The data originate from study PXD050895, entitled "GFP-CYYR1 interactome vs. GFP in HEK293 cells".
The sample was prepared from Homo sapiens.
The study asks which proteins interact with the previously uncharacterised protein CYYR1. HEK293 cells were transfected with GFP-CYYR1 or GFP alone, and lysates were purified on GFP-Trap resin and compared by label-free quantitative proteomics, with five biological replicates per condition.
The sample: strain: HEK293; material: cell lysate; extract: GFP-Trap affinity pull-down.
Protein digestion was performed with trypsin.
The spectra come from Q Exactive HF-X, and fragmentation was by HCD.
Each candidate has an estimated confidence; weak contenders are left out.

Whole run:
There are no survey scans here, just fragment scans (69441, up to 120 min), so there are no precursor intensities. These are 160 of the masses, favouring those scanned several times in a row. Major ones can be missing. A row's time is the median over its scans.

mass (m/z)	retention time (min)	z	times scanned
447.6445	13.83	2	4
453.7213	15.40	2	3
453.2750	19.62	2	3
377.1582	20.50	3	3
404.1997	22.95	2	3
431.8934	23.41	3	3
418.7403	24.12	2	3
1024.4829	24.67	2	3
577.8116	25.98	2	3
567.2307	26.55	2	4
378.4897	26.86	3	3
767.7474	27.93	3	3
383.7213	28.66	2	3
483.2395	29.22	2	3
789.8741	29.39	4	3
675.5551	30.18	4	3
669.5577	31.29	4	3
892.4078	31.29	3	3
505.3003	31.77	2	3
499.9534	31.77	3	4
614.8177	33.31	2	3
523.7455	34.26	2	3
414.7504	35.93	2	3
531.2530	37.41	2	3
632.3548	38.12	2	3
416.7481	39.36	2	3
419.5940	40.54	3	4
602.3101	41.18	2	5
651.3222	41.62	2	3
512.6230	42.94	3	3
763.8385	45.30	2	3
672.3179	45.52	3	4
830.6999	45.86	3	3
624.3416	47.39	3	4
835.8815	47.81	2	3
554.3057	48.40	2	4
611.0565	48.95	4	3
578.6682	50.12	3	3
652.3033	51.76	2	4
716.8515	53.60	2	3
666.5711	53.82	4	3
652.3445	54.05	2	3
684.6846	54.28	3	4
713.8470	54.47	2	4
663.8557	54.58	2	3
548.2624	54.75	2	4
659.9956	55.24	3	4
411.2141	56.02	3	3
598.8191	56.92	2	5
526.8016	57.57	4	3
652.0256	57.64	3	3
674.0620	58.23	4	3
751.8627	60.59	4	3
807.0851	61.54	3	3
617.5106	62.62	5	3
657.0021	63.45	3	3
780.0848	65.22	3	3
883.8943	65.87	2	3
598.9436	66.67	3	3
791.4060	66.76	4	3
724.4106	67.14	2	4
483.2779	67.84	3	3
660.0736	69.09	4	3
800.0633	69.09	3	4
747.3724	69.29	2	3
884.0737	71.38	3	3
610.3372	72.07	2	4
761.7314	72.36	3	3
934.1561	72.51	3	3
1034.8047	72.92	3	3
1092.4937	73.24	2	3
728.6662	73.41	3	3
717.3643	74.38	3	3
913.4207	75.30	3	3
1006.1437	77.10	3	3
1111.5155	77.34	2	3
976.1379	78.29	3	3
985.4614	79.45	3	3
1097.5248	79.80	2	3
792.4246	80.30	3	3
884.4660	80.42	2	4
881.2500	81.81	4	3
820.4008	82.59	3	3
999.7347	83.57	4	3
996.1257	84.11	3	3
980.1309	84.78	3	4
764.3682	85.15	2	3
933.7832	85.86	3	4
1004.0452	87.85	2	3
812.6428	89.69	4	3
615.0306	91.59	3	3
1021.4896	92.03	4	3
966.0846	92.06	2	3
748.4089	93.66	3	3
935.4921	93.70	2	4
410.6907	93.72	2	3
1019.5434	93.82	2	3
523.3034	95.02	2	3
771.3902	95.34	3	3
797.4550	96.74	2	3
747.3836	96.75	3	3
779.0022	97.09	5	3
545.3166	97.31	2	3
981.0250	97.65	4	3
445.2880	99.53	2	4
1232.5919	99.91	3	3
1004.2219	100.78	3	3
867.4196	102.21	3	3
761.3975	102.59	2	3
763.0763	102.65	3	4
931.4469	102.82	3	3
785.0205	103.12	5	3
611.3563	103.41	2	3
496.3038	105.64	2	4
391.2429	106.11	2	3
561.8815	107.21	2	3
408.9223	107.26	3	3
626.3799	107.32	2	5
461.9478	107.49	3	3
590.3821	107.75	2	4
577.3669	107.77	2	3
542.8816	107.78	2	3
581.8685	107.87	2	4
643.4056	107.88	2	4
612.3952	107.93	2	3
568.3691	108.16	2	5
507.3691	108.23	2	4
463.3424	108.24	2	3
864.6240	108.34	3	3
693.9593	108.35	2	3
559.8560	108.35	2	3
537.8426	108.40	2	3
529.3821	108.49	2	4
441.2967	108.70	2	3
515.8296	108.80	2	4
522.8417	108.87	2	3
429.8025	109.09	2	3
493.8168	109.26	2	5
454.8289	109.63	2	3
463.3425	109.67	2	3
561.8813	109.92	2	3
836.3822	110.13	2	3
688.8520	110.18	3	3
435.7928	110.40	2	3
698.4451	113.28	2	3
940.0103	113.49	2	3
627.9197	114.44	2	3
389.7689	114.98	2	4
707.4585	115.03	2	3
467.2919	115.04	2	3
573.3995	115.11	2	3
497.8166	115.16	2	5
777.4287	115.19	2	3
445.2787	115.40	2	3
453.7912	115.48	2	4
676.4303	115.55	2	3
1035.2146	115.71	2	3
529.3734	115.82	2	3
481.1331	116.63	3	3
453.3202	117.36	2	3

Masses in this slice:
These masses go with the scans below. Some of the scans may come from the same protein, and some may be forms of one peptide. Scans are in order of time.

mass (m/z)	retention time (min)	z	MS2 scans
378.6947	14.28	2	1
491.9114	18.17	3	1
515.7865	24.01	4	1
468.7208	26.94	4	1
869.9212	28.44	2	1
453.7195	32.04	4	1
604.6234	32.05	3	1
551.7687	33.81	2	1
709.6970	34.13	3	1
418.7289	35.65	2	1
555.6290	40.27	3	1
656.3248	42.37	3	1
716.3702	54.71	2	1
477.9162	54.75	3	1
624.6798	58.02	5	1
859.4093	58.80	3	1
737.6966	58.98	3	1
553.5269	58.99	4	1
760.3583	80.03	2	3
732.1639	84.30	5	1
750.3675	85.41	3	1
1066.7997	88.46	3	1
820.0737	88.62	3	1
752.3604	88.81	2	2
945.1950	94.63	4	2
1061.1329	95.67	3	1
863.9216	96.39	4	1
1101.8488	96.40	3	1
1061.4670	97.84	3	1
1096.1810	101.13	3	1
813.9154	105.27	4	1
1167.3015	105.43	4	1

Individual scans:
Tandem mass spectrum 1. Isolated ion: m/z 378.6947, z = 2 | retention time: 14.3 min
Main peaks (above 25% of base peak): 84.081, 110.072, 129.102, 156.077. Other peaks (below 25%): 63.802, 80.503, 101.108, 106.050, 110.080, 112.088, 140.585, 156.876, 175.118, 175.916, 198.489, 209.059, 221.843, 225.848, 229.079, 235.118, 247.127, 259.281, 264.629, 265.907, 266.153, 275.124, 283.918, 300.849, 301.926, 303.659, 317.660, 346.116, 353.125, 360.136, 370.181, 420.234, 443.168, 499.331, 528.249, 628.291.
Interpretation: KAHCNAL, probability 0.40
Source protein: Isoform 3 of RNA-binding protein 5 (RBM5, P52756-3), if the peptide is right
Fragment ions: 84.081 (K-17 immonium); 101.108 (a1); 110.072 (H immonium); 370.181 (p-17(2+)); 628.291 (y6)

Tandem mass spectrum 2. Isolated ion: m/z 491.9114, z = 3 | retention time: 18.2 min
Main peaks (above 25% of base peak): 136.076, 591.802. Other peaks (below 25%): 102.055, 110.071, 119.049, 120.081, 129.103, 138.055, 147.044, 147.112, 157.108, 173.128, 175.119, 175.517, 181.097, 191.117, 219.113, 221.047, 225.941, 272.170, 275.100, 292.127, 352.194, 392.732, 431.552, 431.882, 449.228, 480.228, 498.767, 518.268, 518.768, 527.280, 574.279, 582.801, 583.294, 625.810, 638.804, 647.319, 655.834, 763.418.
Interpretation: YQEGPDAERRPR, probability 0.99
Source protein: G-protein-signaling modulator 1 (GPSM1, Q86YR5)
Fragment ions: 102.055 (E immonium); 136.076 (Y immonium); 157.108 (y1-18); 175.119 (y1); 272.170 (y2); 275.100 (b2-17); 292.127 (b2); 392.732 (y6(2+)); 498.767 (y8(2+)); 518.268 (y9-18(2+)); 518.768 (y9-17(2+)); 527.280 (y9(2+)); 582.801 (y10-18(2+)); 583.294 (y10-17(2+)); 591.802 (y10(2+)); 647.319 (y11-17(2+)); 655.834 (y11(2+))

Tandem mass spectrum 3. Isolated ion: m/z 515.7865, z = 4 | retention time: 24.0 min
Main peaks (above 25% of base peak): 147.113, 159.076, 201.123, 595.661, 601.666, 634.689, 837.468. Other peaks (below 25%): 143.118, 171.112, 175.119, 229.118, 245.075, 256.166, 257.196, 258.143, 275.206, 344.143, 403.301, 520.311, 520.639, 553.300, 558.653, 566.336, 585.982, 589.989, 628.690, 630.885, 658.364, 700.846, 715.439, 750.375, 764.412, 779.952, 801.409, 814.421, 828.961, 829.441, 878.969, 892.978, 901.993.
Interpretation: no peptide assigned

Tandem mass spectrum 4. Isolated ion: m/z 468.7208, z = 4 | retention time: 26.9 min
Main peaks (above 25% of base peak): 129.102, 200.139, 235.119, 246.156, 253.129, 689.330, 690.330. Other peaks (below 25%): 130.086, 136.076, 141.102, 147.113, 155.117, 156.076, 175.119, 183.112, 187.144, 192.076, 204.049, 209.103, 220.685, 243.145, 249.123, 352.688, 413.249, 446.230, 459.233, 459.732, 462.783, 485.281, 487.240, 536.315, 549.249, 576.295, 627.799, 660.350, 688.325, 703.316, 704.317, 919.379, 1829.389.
Interpretation: NIAHQNKFGEDMPHPH, probability 0.90
Source protein: Protein deacetylase HDAC6 (HDAC6, Q9UBN7)
Fragment ions: 156.076 (y1); 200.139 (a2); 235.119 (y2-18); 253.129 (y2); 487.240 (y4); 627.799 (b11(2+)); 919.379 (y8)

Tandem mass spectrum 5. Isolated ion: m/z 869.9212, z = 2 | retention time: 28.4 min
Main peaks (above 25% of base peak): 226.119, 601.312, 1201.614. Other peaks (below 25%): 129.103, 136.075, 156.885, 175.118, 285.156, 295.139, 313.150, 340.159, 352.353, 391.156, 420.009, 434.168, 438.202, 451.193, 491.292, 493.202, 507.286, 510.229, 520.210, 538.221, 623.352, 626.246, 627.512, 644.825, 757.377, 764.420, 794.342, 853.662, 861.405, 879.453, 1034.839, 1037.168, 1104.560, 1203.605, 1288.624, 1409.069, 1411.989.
Interpretation: [-17.0265]-QNPQSPPQDSSVTSKR, probability 0.99
Source protein: Protein deacetylase HDAC6 (HDAC6, Q9UBN7)
Fragment ions: 175.118 (y1); 226.119 (PQ internal); 295.139 (a3); 313.150 (PQS internal); 340.159 (NPQ internal); 434.168 (b4-17); 451.193 (b4); 491.292 (y4); 510.229 (a5); 520.210 (b5-18); 538.221 (b5); 601.312 (y11(2+)); 644.825 (y12(2+)); 757.377 (y14(2+)); 764.420 (y7); 861.405 (p-17(2+)); 879.453 (y8); 1104.560 (y10); 1201.614 (y11); 1288.624 (y12)

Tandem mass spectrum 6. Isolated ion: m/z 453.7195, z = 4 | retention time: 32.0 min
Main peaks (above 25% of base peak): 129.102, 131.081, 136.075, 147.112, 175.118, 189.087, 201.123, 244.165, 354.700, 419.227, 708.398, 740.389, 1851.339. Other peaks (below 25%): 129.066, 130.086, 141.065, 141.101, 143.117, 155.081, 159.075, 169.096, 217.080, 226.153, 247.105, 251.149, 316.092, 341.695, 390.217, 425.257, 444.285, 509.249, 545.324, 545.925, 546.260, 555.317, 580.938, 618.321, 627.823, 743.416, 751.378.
Interpretation: ASENGHYELEHLSTPK, probability 0.90
Source protein: Snurportin-1 (SNUPN, O95149)
Fragment ions: 129.102 (y1-18); 130.086 (y1-17); 131.081 (a2); 136.075 (Y immonium); 141.065 (b2-18); 147.112 (y1); 159.075 (b2); 226.153 (y2-18); 244.165 (y2); 341.695 (y6(2+)); 545.324 (y5); 580.938 (y15(3+))

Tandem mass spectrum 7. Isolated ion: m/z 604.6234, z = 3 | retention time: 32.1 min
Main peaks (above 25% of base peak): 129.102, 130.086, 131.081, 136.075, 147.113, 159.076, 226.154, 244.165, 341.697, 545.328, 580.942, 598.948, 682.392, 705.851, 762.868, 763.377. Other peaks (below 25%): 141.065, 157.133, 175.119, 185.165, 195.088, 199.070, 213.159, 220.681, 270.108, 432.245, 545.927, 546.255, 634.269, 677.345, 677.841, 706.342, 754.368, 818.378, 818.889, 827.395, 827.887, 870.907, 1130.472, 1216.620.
The same neutral mass as scan 6, at another charge and at about the same time. Shared peaks include scan 6's b2, y1, y2, y5, y6(2+) and y15(3+).
Interpretation: ASENGHYELEHLSTPK, probability 0.99
Source protein: Snurportin-1 (SNUPN, O95149)
Fragment ions: 129.102 (y1-18); 130.086 (y1-17); 131.081 (a2); 136.075 (Y immonium); 141.065 (b2-18); 147.113 (y1); 159.076 (b2); 195.088 (GH internal); 226.154 (y2-18); 244.165 (y2); 270.108 (b3-18); 341.697 (y6(2+)); 432.245 (y4); 545.328 (y5); 580.942 (y15(3+)); 598.948 (p-17(3+)); 634.269 (b11(2+)); 677.345 (y11(2+)); 677.841 (y11(2+) isotope); 682.392 (y6); 705.851 (y12(2+)); 762.868 (y13(2+)); 818.889 (y14-17(2+)); 827.395 (y14(2+)); 870.907 (y15(2+)); 1130.472 (b10); 1216.620 (y10)

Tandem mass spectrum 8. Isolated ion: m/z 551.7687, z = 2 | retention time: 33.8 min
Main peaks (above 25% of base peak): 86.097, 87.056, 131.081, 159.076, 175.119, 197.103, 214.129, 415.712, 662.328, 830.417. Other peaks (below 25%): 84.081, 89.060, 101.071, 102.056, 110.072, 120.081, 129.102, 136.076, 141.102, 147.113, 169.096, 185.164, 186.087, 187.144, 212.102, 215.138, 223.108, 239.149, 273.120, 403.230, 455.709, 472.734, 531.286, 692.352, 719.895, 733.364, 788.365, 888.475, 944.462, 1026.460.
Interpretation: SANPAMQLDR, probability 0.99
Source protein: Peflin (PEF1, Q9UBV8)
Fragment ions: 86.097 (L/I immonium); 87.056 (N immonium); 101.071 (Q immonium); 131.081 (a2); 141.102 (PA-28 internal); 159.076 (b2); 169.096 (PA internal); 175.119 (y1); 186.087 (AN internal); 212.102 (NP internal); 273.120 (b3); 403.230 (y3); 415.712 (y7(2+)); 472.734 (y8(2+)); 531.286 (y4); 662.328 (y5); 733.364 (y6); 830.417 (y7); 944.462 (y8)

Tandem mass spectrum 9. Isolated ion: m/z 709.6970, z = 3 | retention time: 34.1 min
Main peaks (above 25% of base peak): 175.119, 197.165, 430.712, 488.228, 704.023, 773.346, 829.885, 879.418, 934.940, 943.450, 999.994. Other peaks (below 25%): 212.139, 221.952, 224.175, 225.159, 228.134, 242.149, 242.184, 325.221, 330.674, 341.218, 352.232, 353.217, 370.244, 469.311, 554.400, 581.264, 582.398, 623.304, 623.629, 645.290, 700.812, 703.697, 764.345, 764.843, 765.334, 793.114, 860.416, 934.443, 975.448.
Interpretation: KIQVLQQQADDAEERAER, probability 0.99
Source protein: Isoform 2 of Tropomyosin alpha-3 chain (TPM3, P06753-2) (or a close relative)
Fragment ions: 175.119 (y1); 224.175 (b2-18); 225.159 (b2-17); 228.134 (QV internal); 242.149 (IQ internal); 242.184 (b2); 330.674 (y5(2+)); 341.218 (IQV internal); 352.232 (b3-18); 353.217 (b3-17); 370.244 (b3); 430.712 (y7(2+)); 469.311 (b4); 488.228 (y8(2+)); 554.400 (a5); 581.264 (y10(2+)); 582.398 (b5); 645.290 (y11(2+)); 700.812 (y12-17(2+)); 703.697 (p-18(3+)); 704.023 (p-17(3+)); 764.345 (y13-18(2+)); 764.843 (y13-17(2+)); 773.346 (y13(2+)); 829.885 (y14(2+)); 860.416 (y7); 879.418 (y15(2+)); 934.443 (y16-18(2+)); 934.940 (y16-17(2+)); 943.450 (y16(2+)); 975.448 (y8); 999.994 (y17(2+))

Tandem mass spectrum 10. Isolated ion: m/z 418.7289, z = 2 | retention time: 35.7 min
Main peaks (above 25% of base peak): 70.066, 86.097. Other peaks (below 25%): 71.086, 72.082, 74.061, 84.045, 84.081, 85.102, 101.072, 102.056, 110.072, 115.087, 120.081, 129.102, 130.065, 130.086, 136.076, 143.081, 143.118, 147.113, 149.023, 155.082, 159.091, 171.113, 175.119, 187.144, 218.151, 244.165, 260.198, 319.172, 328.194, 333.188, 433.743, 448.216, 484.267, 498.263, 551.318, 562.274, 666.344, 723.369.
Interpretation: LGDYGLAK, probability 0.99
Source protein: Serine/threonine-protein kinase Nek9 (NEK9, Q8TD19)
Fragment ions: 84.081 (K-17 immonium); 86.097 (L/I immonium); 129.102 (y1-18); 130.086 (y1-17); 136.076 (Y immonium); 143.118 (a2); 147.113 (y1); 171.113 (b2); 218.151 (y2); 551.318 (y5); 666.344 (y6); 723.369 (y7)

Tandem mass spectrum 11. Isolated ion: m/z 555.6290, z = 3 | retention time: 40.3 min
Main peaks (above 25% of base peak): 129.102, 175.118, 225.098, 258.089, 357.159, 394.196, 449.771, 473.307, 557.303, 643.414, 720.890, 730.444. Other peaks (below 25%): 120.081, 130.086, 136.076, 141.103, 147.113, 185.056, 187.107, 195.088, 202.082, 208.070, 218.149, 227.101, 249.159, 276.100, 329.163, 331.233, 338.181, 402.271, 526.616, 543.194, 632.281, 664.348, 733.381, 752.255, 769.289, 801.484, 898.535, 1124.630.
Interpretation: SHLVDPEILRDQSR, probability 0.90
Source protein: Inactive tyrosine-protein kinase PEAK1 (PEAK1, Q9H792)
Fragment ions: 175.118 (y1); 225.098 (b2); 338.181 (b3); 526.616 (y13(3+)); 557.303 (y9(2+)); 664.348 (y11(2+)); 720.890 (y12(2+))
Another precursor seems to contribute: SNM[+15.9949]GHPEPASGLAALAK, 3+, precursor 556.28. Ions: 147.113 (y1); 202.082 (b2); 218.149 (y2); 331.233 (y3); 402.271 (y4); 473.307 (y5); 543.194 (b5); 643.414 (y7); 730.444 (y8); 769.289 (b7); 801.484 (y9); 898.535 (y10); 1124.630 (y12)

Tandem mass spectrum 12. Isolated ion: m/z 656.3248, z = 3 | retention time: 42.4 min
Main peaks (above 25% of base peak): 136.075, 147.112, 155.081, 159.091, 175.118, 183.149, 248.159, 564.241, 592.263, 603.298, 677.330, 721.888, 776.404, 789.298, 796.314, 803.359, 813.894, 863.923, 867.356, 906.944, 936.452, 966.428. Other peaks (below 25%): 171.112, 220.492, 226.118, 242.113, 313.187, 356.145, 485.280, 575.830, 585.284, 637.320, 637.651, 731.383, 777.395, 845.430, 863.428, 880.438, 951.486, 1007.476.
Interpretation: GPSVFREYWNKPEETK, probability 0.99
Source protein: Malonate--CoA ligase ACSF3, mitochondrial (ACSF3, Q4G176)
Fragment ions: 136.075 (Y immonium); 147.112 (y1); 155.081 (b2); 159.091 (W immonium); 242.113 (b3); 248.159 (y2); 356.145 (PEE internal); 585.284 (y5-18); 603.298 (y5); 637.320 (y15(3+)); 637.651 (y15(3+) isotope); 731.383 (y6); 813.894 (y12(2+)); 845.430 (y7); 863.428 (y13(2+)); 863.923 (y13(2+) isotope); 906.944 (y14(2+)); 936.452 (b8)

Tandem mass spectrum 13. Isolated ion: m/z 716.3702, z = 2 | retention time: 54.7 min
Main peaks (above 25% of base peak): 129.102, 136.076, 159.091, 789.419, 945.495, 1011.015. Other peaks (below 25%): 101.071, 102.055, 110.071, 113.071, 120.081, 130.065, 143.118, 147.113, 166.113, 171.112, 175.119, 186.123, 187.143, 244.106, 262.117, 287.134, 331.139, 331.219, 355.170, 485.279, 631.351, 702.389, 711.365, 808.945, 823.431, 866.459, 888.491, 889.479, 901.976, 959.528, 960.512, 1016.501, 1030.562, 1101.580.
Interpretation: WGSAAAVSAAAAAATR, probability 0.99
Source protein: Carnosine N-methyltransferase (CARNMT1, Q8N4J0)
Fragment ions: 159.091 (W immonium); 175.119 (y1); 244.106 (b2); 287.134 (GSAA internal); 331.139 (b3); 631.351 (y7); 702.389 (y8); 789.419 (y9); 888.491 (y10); 959.528 (y11); 1030.562 (y12)

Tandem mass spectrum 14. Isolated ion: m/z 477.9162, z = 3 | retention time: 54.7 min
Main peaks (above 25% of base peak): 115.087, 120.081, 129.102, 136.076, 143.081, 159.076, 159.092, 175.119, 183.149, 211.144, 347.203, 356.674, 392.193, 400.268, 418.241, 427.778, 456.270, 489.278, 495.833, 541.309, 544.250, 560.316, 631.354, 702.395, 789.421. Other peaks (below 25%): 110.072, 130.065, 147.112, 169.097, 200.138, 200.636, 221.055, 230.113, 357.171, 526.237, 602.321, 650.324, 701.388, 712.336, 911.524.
Same neutral mass as scan 13, at another charge and at about the same time. Shared peaks include scan 13's y1, y7, y8 and y9.
Interpretation: WGSAAAVSAAAAAATR, probability 0.99
Source protein: Carnosine N-methyltransferase (CARNMT1, Q8N4J0)
Fragment ions: 115.087 (AA-28 internal); 143.081 (AA internal); 159.076 (SA internal); 159.092 (W immonium); 175.119 (y1); 230.113 (SAA internal); 347.203 (y3); 418.241 (y4); 489.278 (y5); 526.237 (b6-18); 544.250 (b6); 560.316 (y6); 631.354 (y7); 702.395 (y8); 712.336 (b8-18); 789.421 (y9)

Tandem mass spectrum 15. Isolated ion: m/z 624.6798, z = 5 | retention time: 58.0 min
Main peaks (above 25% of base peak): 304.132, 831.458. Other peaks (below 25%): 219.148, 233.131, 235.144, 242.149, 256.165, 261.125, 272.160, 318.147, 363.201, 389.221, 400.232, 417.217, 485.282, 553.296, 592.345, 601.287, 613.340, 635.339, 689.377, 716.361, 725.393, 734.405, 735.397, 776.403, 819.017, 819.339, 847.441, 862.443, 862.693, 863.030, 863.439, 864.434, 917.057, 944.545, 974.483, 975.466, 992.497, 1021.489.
Interpretation: no confident match

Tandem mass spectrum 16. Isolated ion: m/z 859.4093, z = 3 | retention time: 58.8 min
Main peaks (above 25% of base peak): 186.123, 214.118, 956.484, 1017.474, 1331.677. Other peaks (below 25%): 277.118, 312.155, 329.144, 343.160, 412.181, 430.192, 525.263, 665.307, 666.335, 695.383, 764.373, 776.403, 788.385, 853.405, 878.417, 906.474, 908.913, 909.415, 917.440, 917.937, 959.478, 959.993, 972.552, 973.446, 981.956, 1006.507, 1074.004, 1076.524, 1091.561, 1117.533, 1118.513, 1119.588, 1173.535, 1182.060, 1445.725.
Interpretation: NVESIAEQMENPDLKNVGSSTGEK, probability 0.99
Source protein: NAD-dependent protein deacetylase sirtuin-1 (SIRT1, Q96EB6)
Fragment ions: 186.123 (a2); 214.118 (b2); 329.144 (AEQ internal); 343.160 (b3); 412.181 (b4-18); 430.192 (b4); 525.263 (b5-18); 665.307 (y7); 666.335 (y13(2+)); 764.373 (y8); 853.405 (y16(2+)); 878.417 (y9); 908.913 (y17-17(2+)); 909.415 (y17-17(2+) isotope); 917.440 (y17(2+)); 917.937 (y17(2+) isotope); 973.446 (y18-17(2+)); 981.956 (y18(2+)); 1006.507 (y10); 1017.474 (y19(2+)); 1074.004 (y20(2+)); 1117.533 (y21(2+)); 1119.588 (y11); 1173.535 (y22-17(2+)); 1182.060 (y22(2+)); 1331.677 (y13); 1445.725 (y14)

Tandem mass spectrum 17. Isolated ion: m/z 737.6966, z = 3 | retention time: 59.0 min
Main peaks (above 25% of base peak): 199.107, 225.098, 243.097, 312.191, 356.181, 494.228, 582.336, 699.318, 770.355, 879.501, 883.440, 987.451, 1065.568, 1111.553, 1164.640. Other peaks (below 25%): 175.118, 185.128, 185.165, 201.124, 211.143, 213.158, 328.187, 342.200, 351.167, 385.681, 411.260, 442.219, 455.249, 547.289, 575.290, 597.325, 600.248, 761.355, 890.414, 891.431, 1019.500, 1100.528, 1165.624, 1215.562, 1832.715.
Interpretation: SHNNFVAILDLPEGEHQYK, probability 0.99
Source protein: 5'-AMP-activated protein kinase subunit beta-1 (PRKAB1, Q9Y478)
Fragment ions: 185.128 (AI internal); 211.143 (LP internal); 225.098 (b2); 342.200 (ILD internal); 385.681 (b7(2+)); 442.219 (b8(2+)); 494.228 (y8(2+)); 575.290 (y4); 600.248 (b5); 699.318 (b6); 761.355 (y6); 770.355 (b7); 883.440 (b8); 987.451 (y8); 1100.528 (y9); 1111.553 (b10); 1215.562 (y10)

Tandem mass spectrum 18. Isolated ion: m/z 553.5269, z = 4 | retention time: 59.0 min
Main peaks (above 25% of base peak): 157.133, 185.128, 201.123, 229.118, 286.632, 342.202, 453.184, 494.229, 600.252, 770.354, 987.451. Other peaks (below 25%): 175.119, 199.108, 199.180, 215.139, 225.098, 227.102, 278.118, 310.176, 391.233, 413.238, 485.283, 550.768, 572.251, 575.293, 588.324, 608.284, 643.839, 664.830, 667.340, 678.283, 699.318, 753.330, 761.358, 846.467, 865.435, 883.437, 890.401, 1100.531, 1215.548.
The same neutral mass as scan 17, at another charge and at about the same time. Shared peaks include that scan's b7, b8, y4, y6, y8, y8(2+), y9 and y10.
Interpretation: SHNNFVAILDLPEGEHQYK, probability 0.99
Source protein: 5'-AMP-activated protein kinase subunit beta-1 (PRKAB1, Q9Y478)
Fragment ions: 157.133 (AI-28 internal); 185.128 (AI internal); 199.108 (PE-28 internal); 201.123 (LD-28 internal); 225.098 (b2); 227.102 (PE internal); 229.118 (LD internal); 310.176 (y2); 342.202 (ILD internal); 413.238 (AILD internal); 453.184 (b4); 494.229 (y8(2+)); 550.768 (y9(2+)); 575.293 (y4); 600.252 (b5); 608.284 (y10(2+)); 664.830 (y11(2+)); 678.283 (PEGEHQ internal); 699.318 (b6); 753.330 (b7-17); 761.358 (y6); 770.354 (b7); 865.435 (b8-18); 883.437 (b8); 890.401 (y7); 987.451 (y8); 1100.531 (y9); 1215.548 (y10)

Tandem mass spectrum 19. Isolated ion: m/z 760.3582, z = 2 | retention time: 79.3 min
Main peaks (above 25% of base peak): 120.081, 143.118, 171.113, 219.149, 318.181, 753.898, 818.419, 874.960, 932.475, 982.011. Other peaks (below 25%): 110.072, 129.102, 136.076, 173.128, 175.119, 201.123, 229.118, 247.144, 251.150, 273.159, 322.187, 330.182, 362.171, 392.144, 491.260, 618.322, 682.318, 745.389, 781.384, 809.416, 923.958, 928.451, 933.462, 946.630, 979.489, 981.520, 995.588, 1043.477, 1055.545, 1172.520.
Interpretation: LSFEDFVTM[+15.9949]TASR, probability 0.99
Source protein: Peflin (PEF1, Q9UBV8)
Fragment ions: 120.081 (F immonium); 173.128 (a2); 175.119 (y1); 201.123 (b2); 330.182 (b3-18); 362.171 (DFV internal); 392.144 (FED internal); 618.322 (y6-64); 682.318 (y6); 781.384 (y7); 928.451 (y8); 1043.477 (y9); 1172.520 (y10)

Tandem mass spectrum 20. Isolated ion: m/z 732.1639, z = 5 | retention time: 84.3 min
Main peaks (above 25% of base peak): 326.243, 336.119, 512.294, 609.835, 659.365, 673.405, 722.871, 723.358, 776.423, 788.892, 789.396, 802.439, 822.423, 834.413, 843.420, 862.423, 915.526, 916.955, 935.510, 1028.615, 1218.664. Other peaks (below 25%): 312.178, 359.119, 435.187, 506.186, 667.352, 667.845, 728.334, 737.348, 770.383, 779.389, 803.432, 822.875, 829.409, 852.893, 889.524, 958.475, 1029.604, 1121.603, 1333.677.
Interpretation: VLIVDWDVHHGQGTQFTFDQDPSVLYFSIHR, probability 0.90
Source protein: Protein deacetylase HDAC6 (HDAC6, Q9UBN7)
Fragment ions: 312.178 (y2); 326.243 (b3); 359.119 (DQD internal); 506.186 (FDQD internal); 512.294 (y4); 609.835 (y10(2+)); 659.365 (y5); 667.352 (y11(2+)); 722.871 (y12-17(2+)); 770.383 (b14-18(2+)); 779.389 (b14(2+)); 788.892 (y13(2+)); 789.396 (y13(2+) isotope); 822.423 (y6); 834.413 (b15-18(2+)); 843.420 (b15(2+)); 862.423 (y14(2+)); 916.955 (b16(2+)); 935.510 (y7); 958.475 (b17-18(2+)); 1121.603 (y9); 1218.664 (y10); 1333.677 (y11)
Another precursor seems to contribute: DYGVLLEGSGLALR, 2+, precursor 731.90. Ions: 336.119 (b3); 435.187 (b4); 802.439 (y8); 915.526 (y9); 1028.615 (y10)

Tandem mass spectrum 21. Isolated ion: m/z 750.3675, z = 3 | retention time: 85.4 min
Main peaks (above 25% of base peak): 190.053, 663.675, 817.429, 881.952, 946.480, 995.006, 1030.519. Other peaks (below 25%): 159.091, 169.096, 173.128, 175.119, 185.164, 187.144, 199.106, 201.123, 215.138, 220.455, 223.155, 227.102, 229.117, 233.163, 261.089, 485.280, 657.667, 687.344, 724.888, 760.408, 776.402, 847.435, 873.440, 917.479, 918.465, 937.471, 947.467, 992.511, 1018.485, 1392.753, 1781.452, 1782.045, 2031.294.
Interpretation: [+42.0106]-M[+15.9949]APEENAGTELLLQSFERR, probability 0.90
Source protein: Protein-lysine N-methyltransferase EEF2KMT (EEF2KMT, Q96G04)
Fragment ions: 169.096 (AP internal); 175.119 (y1); 190.053 (b1); 199.106 (PE-28 internal); 227.102 (PE internal); 261.089 (b2); 687.344 (y18(3+)); 724.888 (y12(2+)); 760.408 (y13(2+)); 817.429 (y14(2+)); 873.440 (y15-17(2+)); 881.952 (y15(2+)); 917.479 (y7-18); 918.465 (y7-17); 937.471 (y16-18(2+)); 946.480 (y16(2+)); 995.006 (y17(2+)); 1030.519 (y18(2+))

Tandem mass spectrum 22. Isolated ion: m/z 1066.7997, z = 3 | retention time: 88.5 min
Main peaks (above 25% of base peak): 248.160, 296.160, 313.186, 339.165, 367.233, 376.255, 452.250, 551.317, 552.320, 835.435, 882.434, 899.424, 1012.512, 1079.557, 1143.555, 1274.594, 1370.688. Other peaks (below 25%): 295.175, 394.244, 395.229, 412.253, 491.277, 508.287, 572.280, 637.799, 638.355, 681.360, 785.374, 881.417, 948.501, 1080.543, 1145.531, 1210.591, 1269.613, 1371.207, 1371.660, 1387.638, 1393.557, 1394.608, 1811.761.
Interpretation: [-17.0265]-QALVNCNWSSFNDETCLM[+15.9949]MINM[+15.9949]FDKTK, probability 0.60 or [-17.0265]-QALVNCNW[+15.9949]SSFNDETCLMMINM[+15.9949]FDKTK, probability 0.30
Positional isomers that this scan does not fully resolve.
Source protein: Peflin (PEF1, Q9UBV8)
Fragment ions (top candidate): 248.160 (y2); 296.160 (b3); 367.233 (a4); 376.255 (y3); 395.229 (b4); 491.277 (y4); 572.280 (y9(2+)); 638.355 (y5); 785.374 (y6); 835.435 (y7-64); 881.417 (y7-18); 899.424 (y7); 1012.512 (y8); 1079.557 (y9-64); 1143.555 (y9); 1393.557 (y23-18(2+))

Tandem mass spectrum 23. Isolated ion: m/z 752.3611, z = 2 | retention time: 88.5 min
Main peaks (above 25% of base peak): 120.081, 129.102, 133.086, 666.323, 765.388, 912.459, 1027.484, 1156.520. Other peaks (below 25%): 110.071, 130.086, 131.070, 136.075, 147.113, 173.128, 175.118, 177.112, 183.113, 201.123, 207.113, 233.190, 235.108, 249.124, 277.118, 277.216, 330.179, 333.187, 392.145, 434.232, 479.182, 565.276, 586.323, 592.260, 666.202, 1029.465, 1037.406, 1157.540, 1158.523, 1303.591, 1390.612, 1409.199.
Compared with scan 19, the neutral mass is about 15.99 Da lighter. Recurring here: scan 19's b2 and y1. Shifted by that mass: scan 19's y6 to 666.323, y7 to 765.388, y8 to 912.459, y9 to 1027.484, y10 to 1156.520.
Interpretation: LSFEDFVTMTASR, probability 0.99
Source protein: Peflin (PEF1, Q9UBV8)
Fragment ions: 120.081 (F immonium); 173.128 (a2); 175.118 (y1); 183.113 (b2-18); 201.123 (b2); 207.113 (SF-28 internal); 235.108 (SF internal); 249.124 (FE-28 internal); 277.118 (FE internal); 330.179 (b3-18); 333.187 (y3); 392.145 (FED internal); 434.232 (y4); 565.276 (y5); 592.260 (b5); 666.323 (y6); 765.388 (y7); 912.459 (y8); 1027.484 (y9); 1156.520 (y10); 1303.591 (y11); 1390.612 (y12)

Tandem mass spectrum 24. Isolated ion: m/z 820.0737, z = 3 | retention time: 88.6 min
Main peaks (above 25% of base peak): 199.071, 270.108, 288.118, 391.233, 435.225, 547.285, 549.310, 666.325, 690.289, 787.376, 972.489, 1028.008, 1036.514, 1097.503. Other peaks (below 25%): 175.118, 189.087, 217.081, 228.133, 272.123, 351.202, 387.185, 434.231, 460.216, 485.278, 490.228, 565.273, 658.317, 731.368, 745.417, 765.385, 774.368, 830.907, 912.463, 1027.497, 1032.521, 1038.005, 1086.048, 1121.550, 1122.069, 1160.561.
Relative to scan 23, this peptide measures about 954.49 Da heavier. Shared peaks include that scan's y1, y4, y5, y6, y7, y8 and y9.
Interpretation: DTAVQGNIRLSFEDFVTMTASR, probability 0.99
Source protein: Peflin (PEF1, Q9UBV8)
Fragment ions: 175.118 (y1); 189.087 (a2); 199.071 (b2-18); 217.081 (b2); 228.133 (VQ internal); 270.108 (b3-18); 288.118 (b3); 387.185 (b4); 434.231 (y4); 565.273 (y5); 666.325 (y6); 765.385 (y7); 912.463 (y8); 972.489 (y17(2+)); 1027.497 (y9); 1028.008 (y18-17(2+)); 1036.514 (y18(2+)); 1086.048 (y19(2+)); 1121.550 (y20(2+))

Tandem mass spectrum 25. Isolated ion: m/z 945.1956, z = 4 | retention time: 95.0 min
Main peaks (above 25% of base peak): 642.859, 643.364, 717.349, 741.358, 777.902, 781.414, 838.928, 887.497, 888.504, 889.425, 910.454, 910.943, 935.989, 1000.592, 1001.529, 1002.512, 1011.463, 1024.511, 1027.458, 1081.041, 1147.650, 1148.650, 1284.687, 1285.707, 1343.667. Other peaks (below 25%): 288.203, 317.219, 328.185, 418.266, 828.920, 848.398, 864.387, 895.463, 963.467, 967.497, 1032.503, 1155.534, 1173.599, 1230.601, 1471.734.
Interpretation: FAEKEELMLVHSLEYIDLMETTQYM[+15.9949]NEGELR, probability 0.75 or FAEKEELMLVHSLEYIDLM[+15.9949]ETTQYMNEGELR, probability 0.15
Positional isomers that this scan does not fully resolve.
Source protein: Protein deacetylase HDAC6 (HDAC6, Q9UBN7)
Fragment ions (top candidate): 288.203 (y2); 717.349 (y6); 828.920 (b14(2+)); 864.387 (y7); 910.454 (b15(2+)); 1024.511 (b17(2+)); 1027.458 (y8); 1081.041 (b18(2+)); 1173.599 (b10-17)
Another precursor seems to contribute: VLDFEHFLPMLQTVAK, 2+, precursor 944.50. Ions: 317.219 (y3); 328.185 (b3); 418.266 (y4); 741.358 (b6); 887.497 (y8); 1000.592 (y9); 1147.650 (y10)

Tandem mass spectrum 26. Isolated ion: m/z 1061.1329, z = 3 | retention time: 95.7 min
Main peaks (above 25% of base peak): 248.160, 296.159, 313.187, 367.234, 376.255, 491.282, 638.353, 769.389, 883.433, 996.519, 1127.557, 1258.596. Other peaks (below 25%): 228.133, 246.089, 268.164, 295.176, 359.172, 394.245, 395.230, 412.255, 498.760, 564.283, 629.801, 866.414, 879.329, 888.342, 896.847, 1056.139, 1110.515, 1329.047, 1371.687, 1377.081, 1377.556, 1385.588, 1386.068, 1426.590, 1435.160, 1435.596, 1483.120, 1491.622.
Interpretation: QALVNCNW[+15.9949]SSFND[-18.0106]ETCLMMINMFDKTK, probability 0.30
Source protein: Peflin (PEF1, Q9UBV8), if the peptide is right
Fragment ions: 228.133 (IN internal); 246.089 (NM internal); 248.160 (y2); 295.176 (b3-18); 296.159 (b3-17); 313.187 (b3); 359.172 (MIN internal); 376.255 (y3); 394.245 (b4-18); 395.230 (b4-17); 412.255 (b4); 491.282 (y4); 498.760 (y8(2+)); 564.283 (y9(2+)); 629.801 (y10(2+)); 638.353 (y5); 769.389 (y6); 866.414 (y7-17); 883.433 (y7); 996.519 (y8); 1127.557 (y9); 1258.596 (y10); 1371.687 (y11); 1426.590 (y24-17(2+))

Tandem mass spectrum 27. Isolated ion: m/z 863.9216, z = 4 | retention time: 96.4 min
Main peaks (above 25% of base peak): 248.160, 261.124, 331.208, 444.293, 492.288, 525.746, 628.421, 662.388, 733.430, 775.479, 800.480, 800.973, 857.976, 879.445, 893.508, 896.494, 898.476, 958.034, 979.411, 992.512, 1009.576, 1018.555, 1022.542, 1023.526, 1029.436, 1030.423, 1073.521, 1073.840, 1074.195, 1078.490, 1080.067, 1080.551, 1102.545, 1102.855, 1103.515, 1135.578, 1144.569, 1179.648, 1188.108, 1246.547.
Interpretation: FSSAARDDEVSEDEEADQLRALGWFALLGVR, probability 0.99
Source protein: Peroxisomal leader peptide-processing protease (TYSND1, Q2T9J0)
Fragment ions: 331.208 (y3); 444.293 (y4); 628.421 (y6); 775.479 (y7); 800.480 (y14(2+)); 857.976 (y15(2+)); 893.508 (y16(2+)); 958.034 (y17(2+)); 979.411 (b9); 1022.542 (y18(2+)); 1073.521 (y29(3+)); 1078.490 (b10); 1080.067 (y19(2+)); 1102.545 (y30(3+)); 1135.578 (y20-18(2+)); 1144.569 (y20(2+)); 1188.108 (y21(2+)); 1246.547 (b23(2+))
Another precursor seems to contribute: TVDGMQQEGTPYTGILYAGIMLTK, 3+, precursor 863.10. Ions: 248.160 (y2); 492.288 (y4); 662.388 (y6); 733.430 (y7); 896.494 (y8); 1009.576 (y9)

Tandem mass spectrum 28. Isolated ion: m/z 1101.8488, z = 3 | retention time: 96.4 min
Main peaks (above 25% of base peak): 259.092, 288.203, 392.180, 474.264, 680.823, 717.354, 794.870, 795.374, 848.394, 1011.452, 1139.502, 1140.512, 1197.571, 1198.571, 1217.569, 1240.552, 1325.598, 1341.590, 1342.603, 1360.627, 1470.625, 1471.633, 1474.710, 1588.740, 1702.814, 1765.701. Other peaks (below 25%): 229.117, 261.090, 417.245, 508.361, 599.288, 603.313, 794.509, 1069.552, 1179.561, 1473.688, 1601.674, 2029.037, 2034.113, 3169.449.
Interpretation: EELM[+15.9949]LVHSLEYIDLMETTQYMNEGELR with an M+1 precursor, probability 0.99
Source protein: Protein deacetylase HDAC6 (HDAC6, Q9UBN7)
Fragment ions: 229.117 (y4-17(2+)); 259.092 (b2); 261.090 (ME internal); 288.203 (y2); 392.180 (YID internal); 417.245 (y3); 474.264 (y4); 599.288 (b10(2+)); 603.313 (y5); 680.823 (b11(2+)); 717.354 (y6); 794.870 (b13(2+)); 795.374 (b13(2+) isotope); 848.394 (y7); 1011.452 (y8); 1139.502 (y9); 1140.512 (y9 isotope); 1179.561 (b10-18); 1197.571 (b10); 1198.571 (b10 isotope); 1240.552 (y10); 1341.590 (y11); 1342.603 (b11-18); 1360.627 (b11); 1470.625 (y12); 1471.633 (y12 isotope); 1473.688 (b12); 1588.740 (b13); 1601.674 (y13)

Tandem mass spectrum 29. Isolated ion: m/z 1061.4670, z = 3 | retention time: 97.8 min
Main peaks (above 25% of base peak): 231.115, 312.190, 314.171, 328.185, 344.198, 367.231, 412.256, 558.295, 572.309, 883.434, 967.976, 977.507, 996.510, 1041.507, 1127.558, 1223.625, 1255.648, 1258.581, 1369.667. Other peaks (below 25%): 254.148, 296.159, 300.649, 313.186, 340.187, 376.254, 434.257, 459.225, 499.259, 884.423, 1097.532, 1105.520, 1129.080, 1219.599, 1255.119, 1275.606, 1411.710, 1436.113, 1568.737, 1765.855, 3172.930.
Interpretation: [-17.0265]-QALVNCNWSSFNDETCLM[+15.9949]MINMFDKTK, probability 0.60
Source protein: Peflin (PEF1, Q9UBV8), if the peptide is right
Fragment ions: 296.159 (b3); 376.254 (y3); 883.434 (y7); 996.510 (y8); 1127.558 (y9); 1369.667 (y11-18)

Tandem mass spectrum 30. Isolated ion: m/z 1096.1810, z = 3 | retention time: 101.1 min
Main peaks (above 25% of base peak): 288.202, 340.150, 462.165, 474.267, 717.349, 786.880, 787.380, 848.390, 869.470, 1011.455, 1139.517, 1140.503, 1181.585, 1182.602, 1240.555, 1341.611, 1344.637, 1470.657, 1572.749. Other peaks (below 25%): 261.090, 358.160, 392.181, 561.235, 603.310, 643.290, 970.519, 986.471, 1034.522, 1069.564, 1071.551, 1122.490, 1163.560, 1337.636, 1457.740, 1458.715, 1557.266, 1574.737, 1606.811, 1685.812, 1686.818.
Interpretation: EELMLVHSLEYIDLMETTQYMNEGELR, probability 0.99
Source protein: Protein deacetylase HDAC6 (HDAC6, Q9UBN7)
Fragment ions: 261.090 (ME internal); 288.202 (y2); 392.181 (YID internal); 474.267 (y4); 603.310 (y5); 717.349 (y6); 786.880 (b13(2+)); 787.380 (b13(2+) isotope); 848.390 (y7); 1011.455 (y8); 1034.522 (b9-18); 1122.490 (y9-17); 1139.517 (y9); 1163.560 (b10-18); 1181.585 (b10); 1240.555 (y10); 1341.611 (y11); 1344.637 (b11); 1457.740 (b12); 1470.657 (y12); 1572.749 (b13); 1685.812 (b14); 1686.818 (b14 isotope)

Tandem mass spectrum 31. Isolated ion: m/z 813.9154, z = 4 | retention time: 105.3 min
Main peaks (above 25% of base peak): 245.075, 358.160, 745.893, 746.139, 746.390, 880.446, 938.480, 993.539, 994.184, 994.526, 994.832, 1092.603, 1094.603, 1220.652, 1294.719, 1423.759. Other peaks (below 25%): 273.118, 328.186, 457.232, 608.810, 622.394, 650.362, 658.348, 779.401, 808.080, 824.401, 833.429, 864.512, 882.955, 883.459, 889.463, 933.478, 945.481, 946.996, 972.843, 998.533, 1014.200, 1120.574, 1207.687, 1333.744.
Interpretation: SANPAM[+15.9949]QLDRFIQVCTQLQVLTEAFREK, probability 0.90
Source protein: Peflin (PEF1, Q9UBV8)
Fragment ions: 273.118 (b3); 650.362 (y5); 779.401 (y6); 833.429 (y14(2+)); 880.446 (y7); 882.955 (y15(2+)); 883.459 (y15(2+) isotope); 938.480 (y16-17(2+)); 946.996 (y16(2+)); 993.539 (y8); 994.184 (y25(3+)); 994.526 (y17-18(2+)); 1092.603 (y9); 1220.652 (y10); 1333.744 (y11)

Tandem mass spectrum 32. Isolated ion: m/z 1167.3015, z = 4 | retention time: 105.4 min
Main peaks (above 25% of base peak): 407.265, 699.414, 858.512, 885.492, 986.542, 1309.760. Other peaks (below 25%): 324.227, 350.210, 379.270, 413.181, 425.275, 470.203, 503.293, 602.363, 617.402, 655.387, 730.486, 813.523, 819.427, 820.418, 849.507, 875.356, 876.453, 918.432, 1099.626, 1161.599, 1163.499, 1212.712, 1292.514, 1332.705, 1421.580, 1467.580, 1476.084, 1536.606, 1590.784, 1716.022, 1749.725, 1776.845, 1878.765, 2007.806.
Interpretation: STETVERDNMEEDNVEESEEEGPWEPPVLPILTWPVLQSR, probability 0.90
Source protein: Protein deacetylase HDAC6 (HDAC6, Q9UBN7)
Fragment ions: 324.227 (LPI internal); 350.210 (y6(2+)); 407.265 (PPVL internal); 413.181 (PWE internal); 425.275 (PILT internal); 470.203 (EGPW internal); 503.293 (y4); 602.363 (y5); 617.402 (PPVLPI internal); 655.387 (y11(2+)); 699.414 (y6); 849.507 (y15-18(2+)); 858.512 (y15(2+)); 875.356 (b15(2+)); 885.492 (y7); 986.542 (y8); 1099.626 (y9); 1163.499 (b10); 1212.712 (y10); 1309.760 (y11); 1421.580 (b12); 1467.580 (b25-17(2+)); 1476.084 (b25(2+)); 1536.606 (b13); 1716.022 (y15); 1749.725 (b15); 1878.765 (b16); 2007.806 (b17)

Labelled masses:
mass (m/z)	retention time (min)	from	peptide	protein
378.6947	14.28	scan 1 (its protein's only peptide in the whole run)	KAHCNAL (only a guess)	RBM5, if the peptide is right (rests on one peptide)
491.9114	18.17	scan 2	YQEGPDAERRPR	GPSM1
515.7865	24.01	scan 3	unlabelled	-
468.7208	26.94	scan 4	NIAHQNKFGEDMPHPH	HDAC6
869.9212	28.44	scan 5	[-17.0265]-QNPQSPPQDSSVTSKR	HDAC6
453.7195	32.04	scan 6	ASENGHYELEHLSTPK	SNUPN
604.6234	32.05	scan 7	ASENGHYELEHLSTPK	SNUPN
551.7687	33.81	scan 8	SANPAMQLDR	PEF1
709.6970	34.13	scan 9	KIQVLQQQADDAEERAER	TPM3 (or a close relative)
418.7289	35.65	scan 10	LGDYGLAK	NEK9
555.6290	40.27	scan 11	SHLVDPEILRDQSR	PEAK1
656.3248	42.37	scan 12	GPSVFREYWNKPEETK	ACSF3
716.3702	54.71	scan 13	WGSAAAVSAAAAAATR	CARNMT1
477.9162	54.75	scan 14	WGSAAAVSAAAAAATR	CARNMT1
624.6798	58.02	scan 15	unlabelled	-
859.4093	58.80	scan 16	NVESIAEQMENPDLKNVGSSTGEK	SIRT1
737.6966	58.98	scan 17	SHNNFVAILDLPEGEHQYK	PRKAB1
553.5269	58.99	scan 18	SHNNFVAILDLPEGEHQYK	PRKAB1
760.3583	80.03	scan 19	LSFEDFVTM[+15.9949]TASR	PEF1
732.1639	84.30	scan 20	VLIVDWDVHHGQGTQFTFDQDPSVLYFSIHR	HDAC6
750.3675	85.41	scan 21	[+42.0106]-M[+15.9949]APEENAGTELLLQSFERR	EEF2KMT
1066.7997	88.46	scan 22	[-17.0265]-QALVNCNWSSFNDETCLM[+15.9949]MINM[+15.9949]FDKTK (site uncertain)	PEF1
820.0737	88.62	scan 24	DTAVQGNIRLSFEDFVTMTASR	PEF1
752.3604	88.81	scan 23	LSFEDFVTMTASR	PEF1
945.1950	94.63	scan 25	FAEKEELMLVHSLEYIDLMETTQYM[+15.9949]NEGELR (site uncertain)	HDAC6
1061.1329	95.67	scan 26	QALVNCNW[+15.9949]SSFND[-18.0106]ETCLMMINMFDKTK (only a guess)	PEF1, if the peptide is right
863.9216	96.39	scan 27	FSSAARDDEVSEDEEADQLRALGWFALLGVR	TYSND1
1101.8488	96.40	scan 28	EELM[+15.9949]LVHSLEYIDLMETTQYMNEGELR with an M+1 precursor	HDAC6
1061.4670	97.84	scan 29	[-17.0265]-QALVNCNWSSFNDETCLM[+15.9949]MINMFDKTK (uncertain)	PEF1, if the peptide is right
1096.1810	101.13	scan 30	EELMLVHSLEYIDLMETTQYMNEGELR	HDAC6
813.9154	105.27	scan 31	SANPAM[+15.9949]QLDRFIQVCTQLQVLTEAFREK	PEF1
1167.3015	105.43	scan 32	STETVERDNMEEDNVEESEEEGPWEPPVLPILTWPVLQSR	HDAC6

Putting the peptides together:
- Scans 4, 5, 20, 25, 28, 30 and 32: 6 peptides of Protein deacetylase HDAC6 (HDAC6, Q9UBN7). These scans cover residues 18-33, 135-165, 247-277, 441-480 and 1200-1215 of its 1215 residues.
- Scans 8, 19, 22, 23, 24 and 31: 5 peptides of Peflin (PEF1, Q9UBV8). These scans cover residues 141-167 and 233-282 of its 284 residues. Scans 26 and 29 may belong here too.